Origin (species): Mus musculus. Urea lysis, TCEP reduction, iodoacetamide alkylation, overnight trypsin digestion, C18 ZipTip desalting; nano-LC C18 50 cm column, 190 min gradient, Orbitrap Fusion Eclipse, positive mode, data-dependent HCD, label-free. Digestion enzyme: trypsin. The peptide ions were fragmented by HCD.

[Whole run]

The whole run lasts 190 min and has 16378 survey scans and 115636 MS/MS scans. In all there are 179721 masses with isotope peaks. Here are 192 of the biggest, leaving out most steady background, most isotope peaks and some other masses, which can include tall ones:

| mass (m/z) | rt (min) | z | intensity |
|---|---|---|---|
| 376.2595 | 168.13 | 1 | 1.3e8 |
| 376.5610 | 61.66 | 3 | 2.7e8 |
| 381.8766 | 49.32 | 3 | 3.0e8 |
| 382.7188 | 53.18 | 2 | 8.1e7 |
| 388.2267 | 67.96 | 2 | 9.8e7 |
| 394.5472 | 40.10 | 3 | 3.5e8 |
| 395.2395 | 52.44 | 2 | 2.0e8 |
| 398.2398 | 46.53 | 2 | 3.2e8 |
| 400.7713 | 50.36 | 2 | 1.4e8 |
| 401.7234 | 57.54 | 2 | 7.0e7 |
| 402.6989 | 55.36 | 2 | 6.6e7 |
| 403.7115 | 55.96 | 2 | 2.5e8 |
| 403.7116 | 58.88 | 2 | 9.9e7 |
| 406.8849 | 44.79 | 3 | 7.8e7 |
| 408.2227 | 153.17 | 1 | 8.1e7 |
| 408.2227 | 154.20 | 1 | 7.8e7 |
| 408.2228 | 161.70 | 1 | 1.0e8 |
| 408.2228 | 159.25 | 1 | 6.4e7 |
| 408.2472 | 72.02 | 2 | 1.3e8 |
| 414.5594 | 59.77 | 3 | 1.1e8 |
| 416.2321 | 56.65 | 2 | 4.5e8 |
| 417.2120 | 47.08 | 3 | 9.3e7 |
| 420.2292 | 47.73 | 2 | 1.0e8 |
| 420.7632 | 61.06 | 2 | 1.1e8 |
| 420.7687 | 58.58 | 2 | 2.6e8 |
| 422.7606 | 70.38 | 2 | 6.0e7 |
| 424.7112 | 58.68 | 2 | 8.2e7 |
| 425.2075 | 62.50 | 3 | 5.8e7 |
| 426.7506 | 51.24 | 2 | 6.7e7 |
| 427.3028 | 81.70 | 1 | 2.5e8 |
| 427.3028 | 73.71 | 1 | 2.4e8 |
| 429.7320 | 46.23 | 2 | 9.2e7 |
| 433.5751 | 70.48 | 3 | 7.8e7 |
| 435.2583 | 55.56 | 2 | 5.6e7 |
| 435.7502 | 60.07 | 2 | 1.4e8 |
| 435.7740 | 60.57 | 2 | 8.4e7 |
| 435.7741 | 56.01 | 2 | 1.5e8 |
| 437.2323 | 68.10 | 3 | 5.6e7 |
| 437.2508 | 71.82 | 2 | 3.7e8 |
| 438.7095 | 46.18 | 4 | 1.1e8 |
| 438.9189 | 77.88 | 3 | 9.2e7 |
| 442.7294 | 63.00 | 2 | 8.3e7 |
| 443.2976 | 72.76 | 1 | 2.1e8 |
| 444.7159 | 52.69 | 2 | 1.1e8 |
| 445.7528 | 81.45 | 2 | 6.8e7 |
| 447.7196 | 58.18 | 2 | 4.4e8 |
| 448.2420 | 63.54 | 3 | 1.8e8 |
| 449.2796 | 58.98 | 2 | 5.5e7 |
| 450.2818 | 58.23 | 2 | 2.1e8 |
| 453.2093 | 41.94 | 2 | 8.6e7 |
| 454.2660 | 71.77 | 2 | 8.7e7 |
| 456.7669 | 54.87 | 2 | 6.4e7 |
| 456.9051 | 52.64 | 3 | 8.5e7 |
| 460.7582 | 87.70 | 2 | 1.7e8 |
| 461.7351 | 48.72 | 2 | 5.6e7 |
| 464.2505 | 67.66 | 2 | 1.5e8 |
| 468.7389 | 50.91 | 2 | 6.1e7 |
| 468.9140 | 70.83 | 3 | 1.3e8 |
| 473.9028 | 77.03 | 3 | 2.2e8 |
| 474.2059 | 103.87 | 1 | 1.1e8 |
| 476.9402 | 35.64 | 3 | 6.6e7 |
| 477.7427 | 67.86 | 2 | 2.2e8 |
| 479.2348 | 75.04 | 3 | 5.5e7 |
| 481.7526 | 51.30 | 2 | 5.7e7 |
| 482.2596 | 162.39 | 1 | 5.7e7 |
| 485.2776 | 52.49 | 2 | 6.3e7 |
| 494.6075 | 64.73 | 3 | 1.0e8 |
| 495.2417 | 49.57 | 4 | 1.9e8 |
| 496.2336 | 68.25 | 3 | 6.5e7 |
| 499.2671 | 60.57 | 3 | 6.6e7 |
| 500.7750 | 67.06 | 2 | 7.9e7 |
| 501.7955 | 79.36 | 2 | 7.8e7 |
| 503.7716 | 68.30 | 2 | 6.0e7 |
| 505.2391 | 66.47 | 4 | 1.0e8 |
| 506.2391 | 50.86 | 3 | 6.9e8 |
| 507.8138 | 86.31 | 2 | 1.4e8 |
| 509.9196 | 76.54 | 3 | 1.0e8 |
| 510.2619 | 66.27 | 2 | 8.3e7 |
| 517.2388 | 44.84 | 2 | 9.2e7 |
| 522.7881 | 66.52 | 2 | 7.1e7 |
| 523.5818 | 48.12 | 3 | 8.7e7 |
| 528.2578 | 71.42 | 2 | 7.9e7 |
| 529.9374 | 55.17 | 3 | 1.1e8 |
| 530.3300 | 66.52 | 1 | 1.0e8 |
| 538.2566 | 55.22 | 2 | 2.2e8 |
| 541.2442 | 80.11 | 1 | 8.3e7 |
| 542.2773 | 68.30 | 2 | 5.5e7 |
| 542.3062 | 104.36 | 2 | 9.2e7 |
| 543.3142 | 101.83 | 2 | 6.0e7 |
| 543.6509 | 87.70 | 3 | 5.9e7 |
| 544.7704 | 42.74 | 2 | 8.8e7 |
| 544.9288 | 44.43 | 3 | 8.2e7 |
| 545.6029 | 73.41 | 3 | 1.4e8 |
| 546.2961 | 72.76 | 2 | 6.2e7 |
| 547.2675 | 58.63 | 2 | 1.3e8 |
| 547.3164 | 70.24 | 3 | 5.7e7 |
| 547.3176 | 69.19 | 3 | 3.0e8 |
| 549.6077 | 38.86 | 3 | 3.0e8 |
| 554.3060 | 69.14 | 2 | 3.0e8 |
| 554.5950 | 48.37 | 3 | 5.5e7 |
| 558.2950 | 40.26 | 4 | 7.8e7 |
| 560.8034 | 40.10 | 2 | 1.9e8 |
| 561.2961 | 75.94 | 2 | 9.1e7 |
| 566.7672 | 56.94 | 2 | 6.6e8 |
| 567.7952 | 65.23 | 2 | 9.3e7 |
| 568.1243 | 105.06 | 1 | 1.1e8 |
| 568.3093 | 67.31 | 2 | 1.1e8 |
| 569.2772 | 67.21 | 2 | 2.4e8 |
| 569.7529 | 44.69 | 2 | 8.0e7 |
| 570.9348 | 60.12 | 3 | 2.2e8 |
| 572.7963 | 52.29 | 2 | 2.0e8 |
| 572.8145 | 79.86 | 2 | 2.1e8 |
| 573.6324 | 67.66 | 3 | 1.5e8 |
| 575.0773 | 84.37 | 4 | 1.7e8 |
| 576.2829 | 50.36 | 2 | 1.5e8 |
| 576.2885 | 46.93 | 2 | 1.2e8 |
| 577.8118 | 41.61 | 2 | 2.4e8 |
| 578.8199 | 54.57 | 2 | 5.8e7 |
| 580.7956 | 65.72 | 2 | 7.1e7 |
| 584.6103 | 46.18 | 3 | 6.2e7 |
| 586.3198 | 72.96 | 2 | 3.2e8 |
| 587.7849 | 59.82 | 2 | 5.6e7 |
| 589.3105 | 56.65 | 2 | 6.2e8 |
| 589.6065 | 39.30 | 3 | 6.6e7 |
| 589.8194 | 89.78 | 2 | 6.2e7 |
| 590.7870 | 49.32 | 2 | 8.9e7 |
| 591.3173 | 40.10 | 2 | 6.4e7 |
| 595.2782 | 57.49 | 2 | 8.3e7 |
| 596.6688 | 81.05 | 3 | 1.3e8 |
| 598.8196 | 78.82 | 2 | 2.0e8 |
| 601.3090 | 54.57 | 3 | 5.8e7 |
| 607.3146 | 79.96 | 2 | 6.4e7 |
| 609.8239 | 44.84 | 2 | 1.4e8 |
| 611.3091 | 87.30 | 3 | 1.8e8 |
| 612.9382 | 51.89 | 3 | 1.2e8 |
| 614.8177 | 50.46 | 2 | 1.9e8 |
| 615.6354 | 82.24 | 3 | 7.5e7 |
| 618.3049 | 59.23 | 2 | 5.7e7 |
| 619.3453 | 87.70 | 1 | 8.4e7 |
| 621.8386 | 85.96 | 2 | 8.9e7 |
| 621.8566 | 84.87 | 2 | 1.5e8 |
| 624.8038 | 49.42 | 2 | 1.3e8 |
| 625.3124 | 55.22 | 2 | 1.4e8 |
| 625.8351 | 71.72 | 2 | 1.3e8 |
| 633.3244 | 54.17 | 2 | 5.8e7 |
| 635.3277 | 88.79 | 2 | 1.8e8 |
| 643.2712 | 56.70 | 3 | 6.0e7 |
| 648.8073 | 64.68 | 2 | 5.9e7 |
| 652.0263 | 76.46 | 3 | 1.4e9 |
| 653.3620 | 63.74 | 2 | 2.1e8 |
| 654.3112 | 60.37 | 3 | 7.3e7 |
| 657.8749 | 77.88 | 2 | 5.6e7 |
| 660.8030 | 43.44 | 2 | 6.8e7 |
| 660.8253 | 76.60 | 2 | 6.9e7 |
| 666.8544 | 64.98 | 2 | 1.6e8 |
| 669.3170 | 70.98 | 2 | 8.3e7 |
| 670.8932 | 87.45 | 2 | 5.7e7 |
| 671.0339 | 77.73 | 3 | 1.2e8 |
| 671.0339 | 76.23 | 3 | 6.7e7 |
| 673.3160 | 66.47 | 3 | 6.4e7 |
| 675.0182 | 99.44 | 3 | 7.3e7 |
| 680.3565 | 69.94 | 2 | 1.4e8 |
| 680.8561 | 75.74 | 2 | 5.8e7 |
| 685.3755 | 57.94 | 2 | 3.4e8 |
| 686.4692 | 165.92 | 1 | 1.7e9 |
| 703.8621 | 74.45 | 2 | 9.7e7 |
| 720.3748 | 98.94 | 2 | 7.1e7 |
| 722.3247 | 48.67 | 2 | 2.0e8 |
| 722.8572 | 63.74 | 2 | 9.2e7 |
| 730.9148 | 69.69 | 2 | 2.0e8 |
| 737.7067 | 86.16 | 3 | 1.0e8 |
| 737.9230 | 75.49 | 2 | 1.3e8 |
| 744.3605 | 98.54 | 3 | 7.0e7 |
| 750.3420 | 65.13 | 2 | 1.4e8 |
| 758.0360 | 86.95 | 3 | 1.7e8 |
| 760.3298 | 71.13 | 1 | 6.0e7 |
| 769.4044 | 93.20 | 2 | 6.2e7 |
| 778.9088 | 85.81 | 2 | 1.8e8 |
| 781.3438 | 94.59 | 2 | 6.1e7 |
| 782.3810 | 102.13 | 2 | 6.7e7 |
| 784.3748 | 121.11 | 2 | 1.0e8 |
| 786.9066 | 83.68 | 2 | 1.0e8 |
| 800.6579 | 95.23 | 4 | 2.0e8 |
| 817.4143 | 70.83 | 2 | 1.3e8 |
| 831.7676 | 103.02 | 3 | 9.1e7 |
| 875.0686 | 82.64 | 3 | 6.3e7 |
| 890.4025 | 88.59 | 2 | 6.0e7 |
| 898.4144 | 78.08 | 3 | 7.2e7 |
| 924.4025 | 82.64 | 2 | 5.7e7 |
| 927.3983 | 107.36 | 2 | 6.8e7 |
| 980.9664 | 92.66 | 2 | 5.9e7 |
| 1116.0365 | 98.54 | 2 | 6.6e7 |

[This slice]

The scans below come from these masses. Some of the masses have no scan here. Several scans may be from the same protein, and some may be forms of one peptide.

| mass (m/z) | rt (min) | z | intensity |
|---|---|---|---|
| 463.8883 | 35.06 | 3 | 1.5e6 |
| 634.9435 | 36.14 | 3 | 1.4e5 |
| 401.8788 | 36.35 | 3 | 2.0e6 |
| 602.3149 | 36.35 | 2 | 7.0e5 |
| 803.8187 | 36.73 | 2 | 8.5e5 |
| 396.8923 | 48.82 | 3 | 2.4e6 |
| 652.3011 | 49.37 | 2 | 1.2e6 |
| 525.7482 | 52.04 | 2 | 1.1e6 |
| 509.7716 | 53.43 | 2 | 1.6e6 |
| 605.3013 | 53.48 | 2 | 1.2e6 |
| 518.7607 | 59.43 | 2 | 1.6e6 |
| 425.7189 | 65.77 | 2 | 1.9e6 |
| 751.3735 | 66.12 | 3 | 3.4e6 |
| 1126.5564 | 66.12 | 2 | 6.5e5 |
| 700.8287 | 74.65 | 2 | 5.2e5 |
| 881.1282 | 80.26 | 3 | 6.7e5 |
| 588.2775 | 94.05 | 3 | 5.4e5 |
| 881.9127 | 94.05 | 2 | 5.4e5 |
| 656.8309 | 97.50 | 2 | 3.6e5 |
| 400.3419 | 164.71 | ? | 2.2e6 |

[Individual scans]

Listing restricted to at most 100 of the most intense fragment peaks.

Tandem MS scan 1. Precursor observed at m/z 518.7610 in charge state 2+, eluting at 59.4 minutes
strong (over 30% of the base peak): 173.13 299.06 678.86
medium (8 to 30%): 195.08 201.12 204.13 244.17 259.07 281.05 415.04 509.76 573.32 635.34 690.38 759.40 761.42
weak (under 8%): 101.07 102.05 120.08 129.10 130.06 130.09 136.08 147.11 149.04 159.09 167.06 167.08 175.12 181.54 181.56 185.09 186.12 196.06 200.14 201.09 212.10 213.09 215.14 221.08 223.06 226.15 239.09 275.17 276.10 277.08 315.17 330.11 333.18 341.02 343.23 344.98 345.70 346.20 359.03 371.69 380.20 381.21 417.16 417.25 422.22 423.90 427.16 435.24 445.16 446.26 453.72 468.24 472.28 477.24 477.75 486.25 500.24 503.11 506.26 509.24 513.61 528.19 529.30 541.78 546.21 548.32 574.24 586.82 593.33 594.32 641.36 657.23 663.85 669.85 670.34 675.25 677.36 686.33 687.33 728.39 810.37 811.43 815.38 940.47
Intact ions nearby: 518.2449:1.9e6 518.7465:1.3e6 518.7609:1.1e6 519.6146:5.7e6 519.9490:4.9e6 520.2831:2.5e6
ID: QM(ox)APFLEGK
Estimated confidence: near certain, 99%
Fragment matches: 509.76 = precursor-H2O²⁺, 259.07 = b2-NH3, 690.38 = y6, 761.42 = y7, 204.13 = y2, 147.11 = y1, 129.10 = y1-H2O, 330.11 = b3-NH3, 333.18 = y3, 345.70 = y6²⁺, 446.26 = y4, 315.17 = y3-H2O, 101.07 = a1, 815.38 = b7-H2O, 593.33 = y5, 381.21 = y7²⁺, 276.10 = b2, 130.09 = y1-NH3, 574.24 = b5-NH3, 686.33 = b6-H2O, 186.12 = y2-H2O, 120.08 = imm(F), 102.05 = imm(E), 427.16 = b4-NH3, 212.10 = b2-CH4SO
Another precursor seems to contribute: EM(ox)WTEVPK, charge 2, m/z 518.24; its peaks: 244.17 = y2, 277.08 = b2, 343.23 = y3, 472.28 = y4, 573.32 = y5, 759.40 = y6

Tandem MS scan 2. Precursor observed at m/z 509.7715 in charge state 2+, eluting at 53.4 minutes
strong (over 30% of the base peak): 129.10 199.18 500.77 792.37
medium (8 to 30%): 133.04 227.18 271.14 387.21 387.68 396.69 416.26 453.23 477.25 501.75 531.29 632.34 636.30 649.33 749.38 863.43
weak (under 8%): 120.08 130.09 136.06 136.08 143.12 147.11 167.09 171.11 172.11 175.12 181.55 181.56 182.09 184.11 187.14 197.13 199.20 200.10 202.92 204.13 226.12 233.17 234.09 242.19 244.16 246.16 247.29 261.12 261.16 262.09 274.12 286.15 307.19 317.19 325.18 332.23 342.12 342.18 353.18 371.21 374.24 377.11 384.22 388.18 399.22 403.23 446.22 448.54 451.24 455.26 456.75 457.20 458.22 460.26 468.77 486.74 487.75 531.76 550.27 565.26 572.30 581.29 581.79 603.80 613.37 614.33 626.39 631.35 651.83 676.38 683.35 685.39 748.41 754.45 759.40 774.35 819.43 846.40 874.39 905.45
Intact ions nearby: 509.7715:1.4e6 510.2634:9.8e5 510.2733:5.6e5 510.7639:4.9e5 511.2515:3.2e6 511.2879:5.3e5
ID: QAAVVM(ox)LDR
Estimated confidence: very likely, 90%
Fragment matches: 500.77 = precursor-H2O²⁺, 271.14 = b3, 649.33 = y5, 819.43 = y7, 550.27 = y4, 175.12 = y1, 353.18 = b4-NH3, 748.41 = y6, 200.10 = b2, 403.23 = y3, 182.09 = b2-H2O, 172.11 = a2

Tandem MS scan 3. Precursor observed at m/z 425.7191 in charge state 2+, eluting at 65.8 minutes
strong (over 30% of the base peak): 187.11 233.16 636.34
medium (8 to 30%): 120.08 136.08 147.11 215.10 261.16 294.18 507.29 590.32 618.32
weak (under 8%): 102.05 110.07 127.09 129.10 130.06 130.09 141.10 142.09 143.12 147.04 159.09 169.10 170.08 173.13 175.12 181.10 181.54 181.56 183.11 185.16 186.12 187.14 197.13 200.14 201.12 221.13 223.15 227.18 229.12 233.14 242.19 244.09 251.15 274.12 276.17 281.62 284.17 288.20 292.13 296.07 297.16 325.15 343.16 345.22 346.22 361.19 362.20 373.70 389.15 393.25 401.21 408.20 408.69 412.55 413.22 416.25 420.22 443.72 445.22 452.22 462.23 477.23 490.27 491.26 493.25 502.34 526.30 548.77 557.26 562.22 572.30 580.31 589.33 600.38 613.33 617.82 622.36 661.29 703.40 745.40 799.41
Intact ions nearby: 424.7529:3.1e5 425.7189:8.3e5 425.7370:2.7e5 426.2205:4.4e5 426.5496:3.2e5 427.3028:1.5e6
ID: DVENVFK
Estimated confidence: very likely, 95%
Fragment matches: 187.11 = a2, 636.34 = y5, 120.08 = imm(F), 294.18 = y2, 215.10 = b2, 147.11 = y1, 618.32 = y5-H2O, 507.29 = y4, 343.16 = internal-VEN, 129.10 = y1-H2O, 244.09 = internal-EN, 130.09 = y1-NH3, 325.15 = internal-VEN-H2O, 201.12 = internal-VE-CO, 393.25 = y3, 229.12 = internal-VE, 276.17 = y2-H2O, 102.05 = imm(E), 490.27 = y4-NH3, 557.26 = b5

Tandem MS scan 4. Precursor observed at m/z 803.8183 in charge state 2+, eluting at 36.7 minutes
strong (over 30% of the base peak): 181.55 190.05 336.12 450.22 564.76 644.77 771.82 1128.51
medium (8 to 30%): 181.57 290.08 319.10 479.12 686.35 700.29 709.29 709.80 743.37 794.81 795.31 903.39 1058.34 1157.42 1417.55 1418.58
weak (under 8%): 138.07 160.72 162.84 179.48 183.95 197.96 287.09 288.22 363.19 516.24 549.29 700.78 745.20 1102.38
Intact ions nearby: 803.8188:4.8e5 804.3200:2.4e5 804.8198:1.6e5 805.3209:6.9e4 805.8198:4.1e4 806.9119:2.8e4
ID: (ac)-M(ox)EC(cam)PQC(cam)GHVSSEK
Estimated confidence: near certain, 99%
Fragment matches: 1128.51 = y10, 771.82 = precursor-CH4SO²⁺, 564.76 = y10²⁺, 644.77 = y11²⁺, 450.22 = y4, 190.05 = b1, 709.29 = y12²⁺, 700.29 = y12-H2O²⁺, 795.31 = precursor-NH3²⁺, 903.39 = y8, 1157.42 = b9, 479.12 = b3, 319.10 = b2, 1058.34 = b8, 743.37 = y7, 794.81 = precursor-H2O²⁺, 290.08 = internal-EC(cam), 686.35 = y6, 549.29 = y5, 363.19 = y3, 700.78 = y12-NH3²⁺

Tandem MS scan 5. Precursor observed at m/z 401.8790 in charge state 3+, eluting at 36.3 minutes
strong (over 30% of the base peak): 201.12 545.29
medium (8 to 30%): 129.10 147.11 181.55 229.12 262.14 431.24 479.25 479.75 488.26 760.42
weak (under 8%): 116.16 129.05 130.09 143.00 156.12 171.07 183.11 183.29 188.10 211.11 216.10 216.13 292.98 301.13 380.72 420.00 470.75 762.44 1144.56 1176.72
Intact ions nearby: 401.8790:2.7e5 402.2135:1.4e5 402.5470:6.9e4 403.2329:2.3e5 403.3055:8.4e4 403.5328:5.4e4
ID: DLNTSKPSVDK
Estimated confidence: near certain, 99%
Fragment matches: 201.12 = a2, 545.29 = y5, 129.10 = y1-H2O, 488.26 = y9²⁺, 479.75 = y9-NH3²⁺, 760.42 = y7, 431.24 = y8²⁺, 479.25 = y9-H2O²⁺, 262.14 = y2, 229.12 = b2, 147.11 = y1, 130.09 = y1-NH3, 216.13 = internal-SK, 216.10 = internal-NT, 188.10 = internal-NT-CO, 380.72 = y7²⁺, 211.11 = b2-H2O

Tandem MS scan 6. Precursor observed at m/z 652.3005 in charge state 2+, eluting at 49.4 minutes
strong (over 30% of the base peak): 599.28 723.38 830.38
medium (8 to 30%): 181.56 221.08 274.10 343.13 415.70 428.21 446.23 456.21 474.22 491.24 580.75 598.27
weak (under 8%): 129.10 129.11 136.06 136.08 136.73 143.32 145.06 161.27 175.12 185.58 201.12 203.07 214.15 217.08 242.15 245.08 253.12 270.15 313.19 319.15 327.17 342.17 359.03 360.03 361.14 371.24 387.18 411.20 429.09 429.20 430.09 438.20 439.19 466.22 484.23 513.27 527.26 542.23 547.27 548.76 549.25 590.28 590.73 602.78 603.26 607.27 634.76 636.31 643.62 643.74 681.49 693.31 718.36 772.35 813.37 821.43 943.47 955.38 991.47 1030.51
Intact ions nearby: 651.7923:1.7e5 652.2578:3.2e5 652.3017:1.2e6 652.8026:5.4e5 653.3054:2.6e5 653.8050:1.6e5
ID: SGESLPADC(cam)P(ox)VR
Estimated confidence: toss-up, 55%
Not ruled out: SGESLP(ox)ADC(cam)PVR [long shot, 20%]; other [long shot, 25%]
Fragment matches, assuming the first: 830.38 = y7, 456.21 = b5-H2O, 274.10 = b3, 446.23 = a5, 415.70 = y7²⁺, 474.22 = b5, 343.13 = b4-H2O, 361.14 = b4, 943.47 = y8, 145.06 = b2, 175.12 = y1, 547.27 = y4, 129.11 = imm(R)

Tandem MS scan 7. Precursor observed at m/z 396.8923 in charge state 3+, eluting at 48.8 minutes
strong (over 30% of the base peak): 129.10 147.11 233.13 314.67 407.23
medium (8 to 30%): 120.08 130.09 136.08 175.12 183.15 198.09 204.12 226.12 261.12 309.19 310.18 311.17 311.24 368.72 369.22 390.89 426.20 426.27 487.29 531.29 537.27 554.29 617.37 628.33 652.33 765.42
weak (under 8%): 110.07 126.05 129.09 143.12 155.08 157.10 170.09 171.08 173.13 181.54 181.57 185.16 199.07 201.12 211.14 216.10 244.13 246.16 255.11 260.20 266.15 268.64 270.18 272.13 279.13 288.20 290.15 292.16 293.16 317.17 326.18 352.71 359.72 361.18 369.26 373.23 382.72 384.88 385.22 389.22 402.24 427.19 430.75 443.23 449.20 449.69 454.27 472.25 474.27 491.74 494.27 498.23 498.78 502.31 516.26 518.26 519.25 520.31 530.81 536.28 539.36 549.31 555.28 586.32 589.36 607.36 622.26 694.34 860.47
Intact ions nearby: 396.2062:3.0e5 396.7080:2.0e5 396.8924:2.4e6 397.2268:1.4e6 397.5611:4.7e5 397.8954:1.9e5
ID: QSLDKPIPYK
Estimated confidence: near certain, 99%
Fragment matches: 407.23 = y3, 129.10 = y1-H2O, 233.13 = internal-PY-CO, 147.11 = y1, 390.89 = precursor-H2O³⁺, 183.15 = internal-PI-CO, 136.08 = imm(Y), 617.37 = y5, 426.20 = b4-H2O, 310.18 = y2, 261.12 = internal-PY, 130.09 = y1-NH3, 652.33 = b6-NH3, 309.19 = y5²⁺, 204.12 = y3²⁺, 198.09 = b2-H2O, 311.17 = b3-H2O, 554.29 = b5-H2O, 765.42 = b7-NH3, 487.29 = y8²⁺, 382.72 = b7-H2O²⁺, 173.13 = internal-SL-CO, 244.13 = internal-DK, 555.28 = b5-NH3, 520.31 = y4, 326.18 = b6-H2O²⁺, 530.81 = y9²⁺, 389.22 = y3-H2O, 211.14 = internal-PI, 430.75 = y7²⁺, 373.23 = y6²⁺, 201.12 = internal-SL, 199.07 = b2-NH3, 292.16 = y2-H2O, 216.10 = b2

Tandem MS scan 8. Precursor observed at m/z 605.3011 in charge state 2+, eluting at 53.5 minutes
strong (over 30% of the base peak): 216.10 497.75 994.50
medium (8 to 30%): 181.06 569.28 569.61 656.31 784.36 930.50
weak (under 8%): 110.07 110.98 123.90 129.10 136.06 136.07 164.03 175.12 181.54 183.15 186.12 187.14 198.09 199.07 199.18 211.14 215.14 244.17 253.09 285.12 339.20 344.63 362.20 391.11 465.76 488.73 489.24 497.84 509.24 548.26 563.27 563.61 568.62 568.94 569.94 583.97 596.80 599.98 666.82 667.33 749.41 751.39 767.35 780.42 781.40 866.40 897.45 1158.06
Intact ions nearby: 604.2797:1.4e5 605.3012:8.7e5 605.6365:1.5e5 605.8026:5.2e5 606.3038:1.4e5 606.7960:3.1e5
ID: SQPLQFM(ox)QSK
Estimated confidence: near certain, 99%
Fragment matches: 497.75 = y8²⁺, 994.50 = y8, 216.10 = b2, 784.36 = y6, 930.50 = y8-CH4SO, 656.31 = y5, 199.07 = b2-NH3, 183.15 = internal-PL-CO, 465.76 = y8-CH4SO²⁺, 129.10 = y1-H2O, 339.20 = internal-QPL, 211.14 = internal-PL, 897.45 = y7, 489.24 = y8-NH3²⁺, 362.20 = y3, 509.24 = y4, 198.09 = b2-H2O

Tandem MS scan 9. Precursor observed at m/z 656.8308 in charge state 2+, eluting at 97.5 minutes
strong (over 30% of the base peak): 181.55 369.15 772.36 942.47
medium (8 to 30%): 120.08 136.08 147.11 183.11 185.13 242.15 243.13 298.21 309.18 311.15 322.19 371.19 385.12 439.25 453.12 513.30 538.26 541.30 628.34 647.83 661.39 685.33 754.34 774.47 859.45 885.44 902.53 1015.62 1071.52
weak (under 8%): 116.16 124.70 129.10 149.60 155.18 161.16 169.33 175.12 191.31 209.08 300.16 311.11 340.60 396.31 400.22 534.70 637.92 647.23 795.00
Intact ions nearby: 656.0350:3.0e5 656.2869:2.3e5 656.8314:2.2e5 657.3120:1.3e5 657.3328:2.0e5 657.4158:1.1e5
ID: AGLEGISFSEFR
Estimated confidence: near certain, 99%
Fragment matches: 772.36 = y6, 942.47 = y8, 242.15 = b3, 885.44 = y7, 1071.52 = y9, 685.33 = y5, 513.30 = a6, 538.26 = y4, 371.19 = b4, 120.08 = imm(F), 647.83 = precursor-H2O²⁺, 243.13 = internal-LE, 541.30 = b6, 322.19 = y2, 300.16 = internal-GLE, 175.12 = y1

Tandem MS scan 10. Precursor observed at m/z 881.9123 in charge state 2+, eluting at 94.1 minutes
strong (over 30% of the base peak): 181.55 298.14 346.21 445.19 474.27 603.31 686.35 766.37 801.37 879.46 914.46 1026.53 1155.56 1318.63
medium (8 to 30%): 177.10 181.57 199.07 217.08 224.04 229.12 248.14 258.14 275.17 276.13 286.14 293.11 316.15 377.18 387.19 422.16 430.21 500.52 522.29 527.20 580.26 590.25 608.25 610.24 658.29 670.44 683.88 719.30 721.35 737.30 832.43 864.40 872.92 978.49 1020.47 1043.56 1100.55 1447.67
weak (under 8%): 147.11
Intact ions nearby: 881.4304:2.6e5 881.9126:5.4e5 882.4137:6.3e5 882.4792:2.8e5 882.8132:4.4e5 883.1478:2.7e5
ID: DTVEYEFIYEQAQK
Estimated confidence: near certain, 99%
Fragment matches: 766.37 = y6, 1026.53 = y8, 298.14 = b3-H2O, 879.46 = y7, 1318.63 = y10, 1155.56 = y9, 445.19 = b4, 474.27 = y4, 603.31 = y5, 346.21 = y3, 217.08 = b2, 1447.67 = y11, 258.14 = y2-NH3, 316.15 = b3, 737.30 = b6, 580.26 = a5, 719.30 = b6-H2O, 229.12 = internal-VE, 872.92 = precursor-H2O²⁺, 275.17 = y2, 608.25 = b5, 590.25 = b5-H2O, 293.11 = internal-EY, 422.16 = internal-EYE, 199.07 = b2-H2O, 147.11 = y1

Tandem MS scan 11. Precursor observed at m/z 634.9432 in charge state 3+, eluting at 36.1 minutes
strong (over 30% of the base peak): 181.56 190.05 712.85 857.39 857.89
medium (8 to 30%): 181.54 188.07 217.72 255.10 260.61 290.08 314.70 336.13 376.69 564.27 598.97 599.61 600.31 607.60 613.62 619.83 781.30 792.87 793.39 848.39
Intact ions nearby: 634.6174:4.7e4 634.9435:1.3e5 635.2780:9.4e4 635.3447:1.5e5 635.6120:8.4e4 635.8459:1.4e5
Against scan 4, this peptide measures about 296.19 Da heavier. Shared peaks include scan 4's b1. Shifted by that mass, divided by the ion's charge: that scan's y10²⁺ to 712.85 (y13²⁺ here), y11²⁺ to 792.87 (y14²⁺ here), y12²⁺ to 857.39 (y15²⁺ here).
ID: (ac)-M(ox)EC(cam)PQC(cam)GHVSSEKAPK
Estimated confidence: very likely, 90%
Fragment matches: 712.85 = y13²⁺, 857.89 = y15²⁺ isotope, 857.39 = y15²⁺, 190.05 = b1, 848.39 = y15-H2O²⁺, 792.87 = y14²⁺, 613.62 = precursor-CH4SO³⁺, 290.08 = internal-EC(cam)

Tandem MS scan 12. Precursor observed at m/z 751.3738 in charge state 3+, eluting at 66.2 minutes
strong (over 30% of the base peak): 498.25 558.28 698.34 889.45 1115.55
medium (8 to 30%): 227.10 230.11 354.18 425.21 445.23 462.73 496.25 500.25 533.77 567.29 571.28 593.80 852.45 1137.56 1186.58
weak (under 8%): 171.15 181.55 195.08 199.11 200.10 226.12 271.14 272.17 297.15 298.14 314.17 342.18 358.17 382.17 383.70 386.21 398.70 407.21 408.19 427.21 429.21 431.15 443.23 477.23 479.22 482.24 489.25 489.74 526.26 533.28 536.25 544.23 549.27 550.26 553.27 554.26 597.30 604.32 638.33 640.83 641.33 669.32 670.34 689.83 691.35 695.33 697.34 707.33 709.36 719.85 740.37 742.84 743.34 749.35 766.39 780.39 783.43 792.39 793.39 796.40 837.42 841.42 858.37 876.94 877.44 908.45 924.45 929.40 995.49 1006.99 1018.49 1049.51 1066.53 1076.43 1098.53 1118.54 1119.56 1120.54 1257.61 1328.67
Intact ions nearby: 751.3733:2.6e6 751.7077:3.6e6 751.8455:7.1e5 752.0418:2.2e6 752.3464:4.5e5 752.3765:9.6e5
ID: TQQAAAPQQAAAPEPTSAFNPR
Estimated confidence: near certain, 99%
Fragment matches: 1115.55 = y10, 889.45 = y8, 558.28 = y10²⁺, 445.23 = y8²⁺, 571.28 = b6, 567.29 = internal-PQQAAA, 425.21 = internal-APQQ, 1186.58 = y11, 500.25 = b5, 496.25 = internal-PQQAA, 227.10 = internal-PE, 354.18 = internal-PQQ, 1137.56 = b12, 230.11 = b2, 593.80 = y11²⁺, 841.42 = y16²⁺, 553.27 = b6-H2O, 272.17 = y2, 1257.61 = y12, 199.11 = internal-PT, 924.45 = b9, 1066.53 = b11, 429.21 = b4, 533.28 = y4, 549.27 = y10-H2O²⁺, 691.35 = y6, 358.17 = b3, 1120.54 = b12-NH3, 226.12 = internal-PQ, 877.44 = y17²⁺ isotope, 995.49 = b10, 342.18 = internal-QAAA, 386.21 = y3, 604.32 = y5, 1018.49 = y9, 796.40 = b8, 876.94 = y17²⁺, 1119.56 = b12-H2O, 482.24 = b5-H2O, 1049.51 = b11-NH3, 271.14 = internal-QAA, 719.85 = y14-H2O²⁺, 200.10 = internal-QA, 1328.67 = y13, 792.39 = y7, 298.14 = internal-APE, 1098.53 = y10-NH3

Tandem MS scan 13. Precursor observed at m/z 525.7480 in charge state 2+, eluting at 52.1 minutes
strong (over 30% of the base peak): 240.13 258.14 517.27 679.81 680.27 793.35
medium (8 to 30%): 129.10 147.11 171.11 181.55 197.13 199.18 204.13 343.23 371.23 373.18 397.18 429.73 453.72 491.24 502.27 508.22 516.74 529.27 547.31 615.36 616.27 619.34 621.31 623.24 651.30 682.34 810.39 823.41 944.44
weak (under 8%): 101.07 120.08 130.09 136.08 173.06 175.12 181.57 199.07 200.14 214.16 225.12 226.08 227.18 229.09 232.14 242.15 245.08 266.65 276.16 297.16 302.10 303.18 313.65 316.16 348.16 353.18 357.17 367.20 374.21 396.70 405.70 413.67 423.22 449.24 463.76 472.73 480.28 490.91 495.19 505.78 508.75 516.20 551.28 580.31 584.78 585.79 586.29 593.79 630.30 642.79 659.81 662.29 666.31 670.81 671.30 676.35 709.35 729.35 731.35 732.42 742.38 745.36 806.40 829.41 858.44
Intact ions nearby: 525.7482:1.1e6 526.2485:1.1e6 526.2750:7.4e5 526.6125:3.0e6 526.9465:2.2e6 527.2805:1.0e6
ID: GSLLGDM(ox)EGR
Estimated confidence: near certain, 99%
Fragment matches: 680.27 = y6, 240.13 = b3-H2O, 793.35 = y7, 258.14 = b3, 397.18 = y7²⁺, 616.27 = y6-CH4SO, 623.24 = y5, 453.72 = y8²⁺, 516.74 = precursor-H2O²⁺, 343.23 = a4, 371.23 = b4, 175.12 = y1, 729.35 = y7-CH4SO, 232.14 = y2

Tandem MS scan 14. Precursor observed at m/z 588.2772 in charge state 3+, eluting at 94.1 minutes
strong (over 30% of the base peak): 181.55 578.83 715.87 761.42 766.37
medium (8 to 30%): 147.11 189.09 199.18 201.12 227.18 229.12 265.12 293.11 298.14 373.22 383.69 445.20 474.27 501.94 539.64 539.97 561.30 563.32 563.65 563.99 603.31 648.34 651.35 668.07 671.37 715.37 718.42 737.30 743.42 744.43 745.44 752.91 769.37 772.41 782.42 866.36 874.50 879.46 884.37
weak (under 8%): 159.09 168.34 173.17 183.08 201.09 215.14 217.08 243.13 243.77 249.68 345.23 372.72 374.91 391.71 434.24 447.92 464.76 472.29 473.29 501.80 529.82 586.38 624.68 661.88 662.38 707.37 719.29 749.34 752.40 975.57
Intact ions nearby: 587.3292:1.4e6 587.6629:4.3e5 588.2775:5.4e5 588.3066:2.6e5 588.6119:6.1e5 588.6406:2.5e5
The same neutral mass as scan 10, in a different charge state and at about the same time. The peaks in common include scan 10's b2, b6, y1, y4, y5, y6 and y7.
ID: DTVEYEFIYEQAQK
Estimated confidence: near certain, 99%
Fragment matches: 766.37 = y6, 603.31 = y5, 737.30 = b6, 189.09 = a2, 884.37 = b7, 879.46 = y7, 147.11 = y1, 474.27 = y4, 383.69 = y6²⁺, 866.36 = b7-H2O, 298.14 = b3-H2O, 217.08 = b2, 749.34 = y6-NH3, 719.29 = b6-H2O

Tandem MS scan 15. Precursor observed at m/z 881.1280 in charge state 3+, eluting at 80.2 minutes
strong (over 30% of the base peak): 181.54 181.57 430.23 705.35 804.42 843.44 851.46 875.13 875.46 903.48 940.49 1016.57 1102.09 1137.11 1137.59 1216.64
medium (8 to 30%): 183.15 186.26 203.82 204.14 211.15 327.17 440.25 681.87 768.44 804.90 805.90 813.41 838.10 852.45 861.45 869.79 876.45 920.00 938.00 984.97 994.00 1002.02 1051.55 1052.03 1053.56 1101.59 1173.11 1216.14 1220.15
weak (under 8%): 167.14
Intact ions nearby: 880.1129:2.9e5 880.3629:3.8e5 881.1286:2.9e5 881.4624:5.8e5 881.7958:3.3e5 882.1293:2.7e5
ID: LPSAATVQGDLKNDNTLVVSSTPEGK
Estimated confidence: very likely, 90%
Fragment matches: 804.42 = y8, 903.48 = y9, 875.46 = precursor-NH3³⁺, 1216.64 = y24²⁺ isotope, 705.35 = y7, 430.23 = y4, 843.44 = y25³⁺, 1102.09 = y21²⁺ isotope, 1016.57 = y10, 940.49 = b10, 1137.11 = y22²⁺, 875.13 = precursor-H2O³⁺, 851.46 = y16²⁺, 1216.14 = y24²⁺, 1101.59 = y21²⁺, 1053.56 = b11, 861.45 = b17-NH3²⁺, 440.25 = b5, 813.41 = b16²⁺, 327.17 = internal-PSAA, 768.44 = b8, 804.90 = b16-NH3²⁺, 211.15 = b2, 204.14 = y2, 183.15 = a2

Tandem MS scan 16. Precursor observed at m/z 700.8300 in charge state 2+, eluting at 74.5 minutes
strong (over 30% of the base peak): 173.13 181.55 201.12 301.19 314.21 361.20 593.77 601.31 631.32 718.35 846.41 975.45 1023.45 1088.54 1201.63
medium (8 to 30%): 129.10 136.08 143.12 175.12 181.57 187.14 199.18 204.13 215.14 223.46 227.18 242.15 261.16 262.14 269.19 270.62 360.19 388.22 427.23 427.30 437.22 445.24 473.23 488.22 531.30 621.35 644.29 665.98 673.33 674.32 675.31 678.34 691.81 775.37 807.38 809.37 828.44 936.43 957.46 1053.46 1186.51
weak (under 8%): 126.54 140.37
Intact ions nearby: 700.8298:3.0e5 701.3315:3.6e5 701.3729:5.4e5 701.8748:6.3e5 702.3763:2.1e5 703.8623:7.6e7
ID: LTYSEEM(ox)AVWR
Estimated confidence: near certain, 99%
Fragment matches: 593.77 = y9²⁺, 361.20 = y2, 1023.45 = y8, 1186.51 = y9, 215.14 = b2, 187.14 = a2, 136.08 = imm(Y), 175.12 = y1, 678.34 = y5, 936.43 = y7, 644.29 = y10²⁺, 807.38 = y6, 360.19 = b3-H2O, 531.30 = y4

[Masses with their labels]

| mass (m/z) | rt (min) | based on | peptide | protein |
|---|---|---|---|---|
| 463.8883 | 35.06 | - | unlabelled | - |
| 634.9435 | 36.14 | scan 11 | (ac)-M(ox)EC(cam)PQC(cam)GHVSSEKAPK | Rnf213 |
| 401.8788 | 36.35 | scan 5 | DLNTSKPSVDK | Rnf213 |
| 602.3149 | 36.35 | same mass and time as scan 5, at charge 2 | DLNTSKPSVDK | Rnf213 |
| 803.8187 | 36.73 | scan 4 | (ac)-M(ox)EC(cam)PQC(cam)GHVSSEK | Rnf213 |
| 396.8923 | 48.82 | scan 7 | QSLDKPIPYK | Rnf213 |
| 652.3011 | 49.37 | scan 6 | SGESLPADC(cam)P(ox)VR (uncertain) | Rnf213, if the peptide is right |
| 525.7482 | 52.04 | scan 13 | GSLLGDM(ox)EGR | Rnf213 |
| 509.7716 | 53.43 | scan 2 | QAAVVM(ox)LDR | Rnf213 |
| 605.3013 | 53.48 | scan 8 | SQPLQFM(ox)QSK | Rnf213 |
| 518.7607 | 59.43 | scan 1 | QM(ox)APFLEGK | Rnf213 |
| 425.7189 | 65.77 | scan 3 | DVENVFK | Rnf213 |
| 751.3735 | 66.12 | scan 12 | TQQAAAPQQAAAPEPTSAFNPR | Rnf213 |
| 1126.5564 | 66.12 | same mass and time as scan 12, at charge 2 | TQQAAAPQQAAAPEPTSAFNPR | Rnf213 |
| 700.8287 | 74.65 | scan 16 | LTYSEEM(ox)AVWR | Rnf213 |
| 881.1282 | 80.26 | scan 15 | LPSAATVQGDLKNDNTLVVSSTPEGK | Rnf213 |
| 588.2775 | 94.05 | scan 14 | DTVEYEFIYEQAQK | Rnf213 |
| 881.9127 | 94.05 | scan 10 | DTVEYEFIYEQAQK | Rnf213 |
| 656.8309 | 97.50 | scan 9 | AGLEGISFSEFR | Rnf213 |
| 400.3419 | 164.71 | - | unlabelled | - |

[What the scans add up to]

- Scans 1, 2, 3, 4, 5, 7, 8, 9, 10, 11, 12, 13, 14, 15 and 16: 14 peptides of E3 ubiquitin-protein ligase RNF213 (Rnf213, E9Q555). These scans cover residues 1-16, 25-50, 192-202, 324-345, 410-419, 430-443, 500-508, 569-577, 693-704, 711-720, 786-792, 903-913 and 928-937 of its 5148 residues. Scan 6 may belong here too.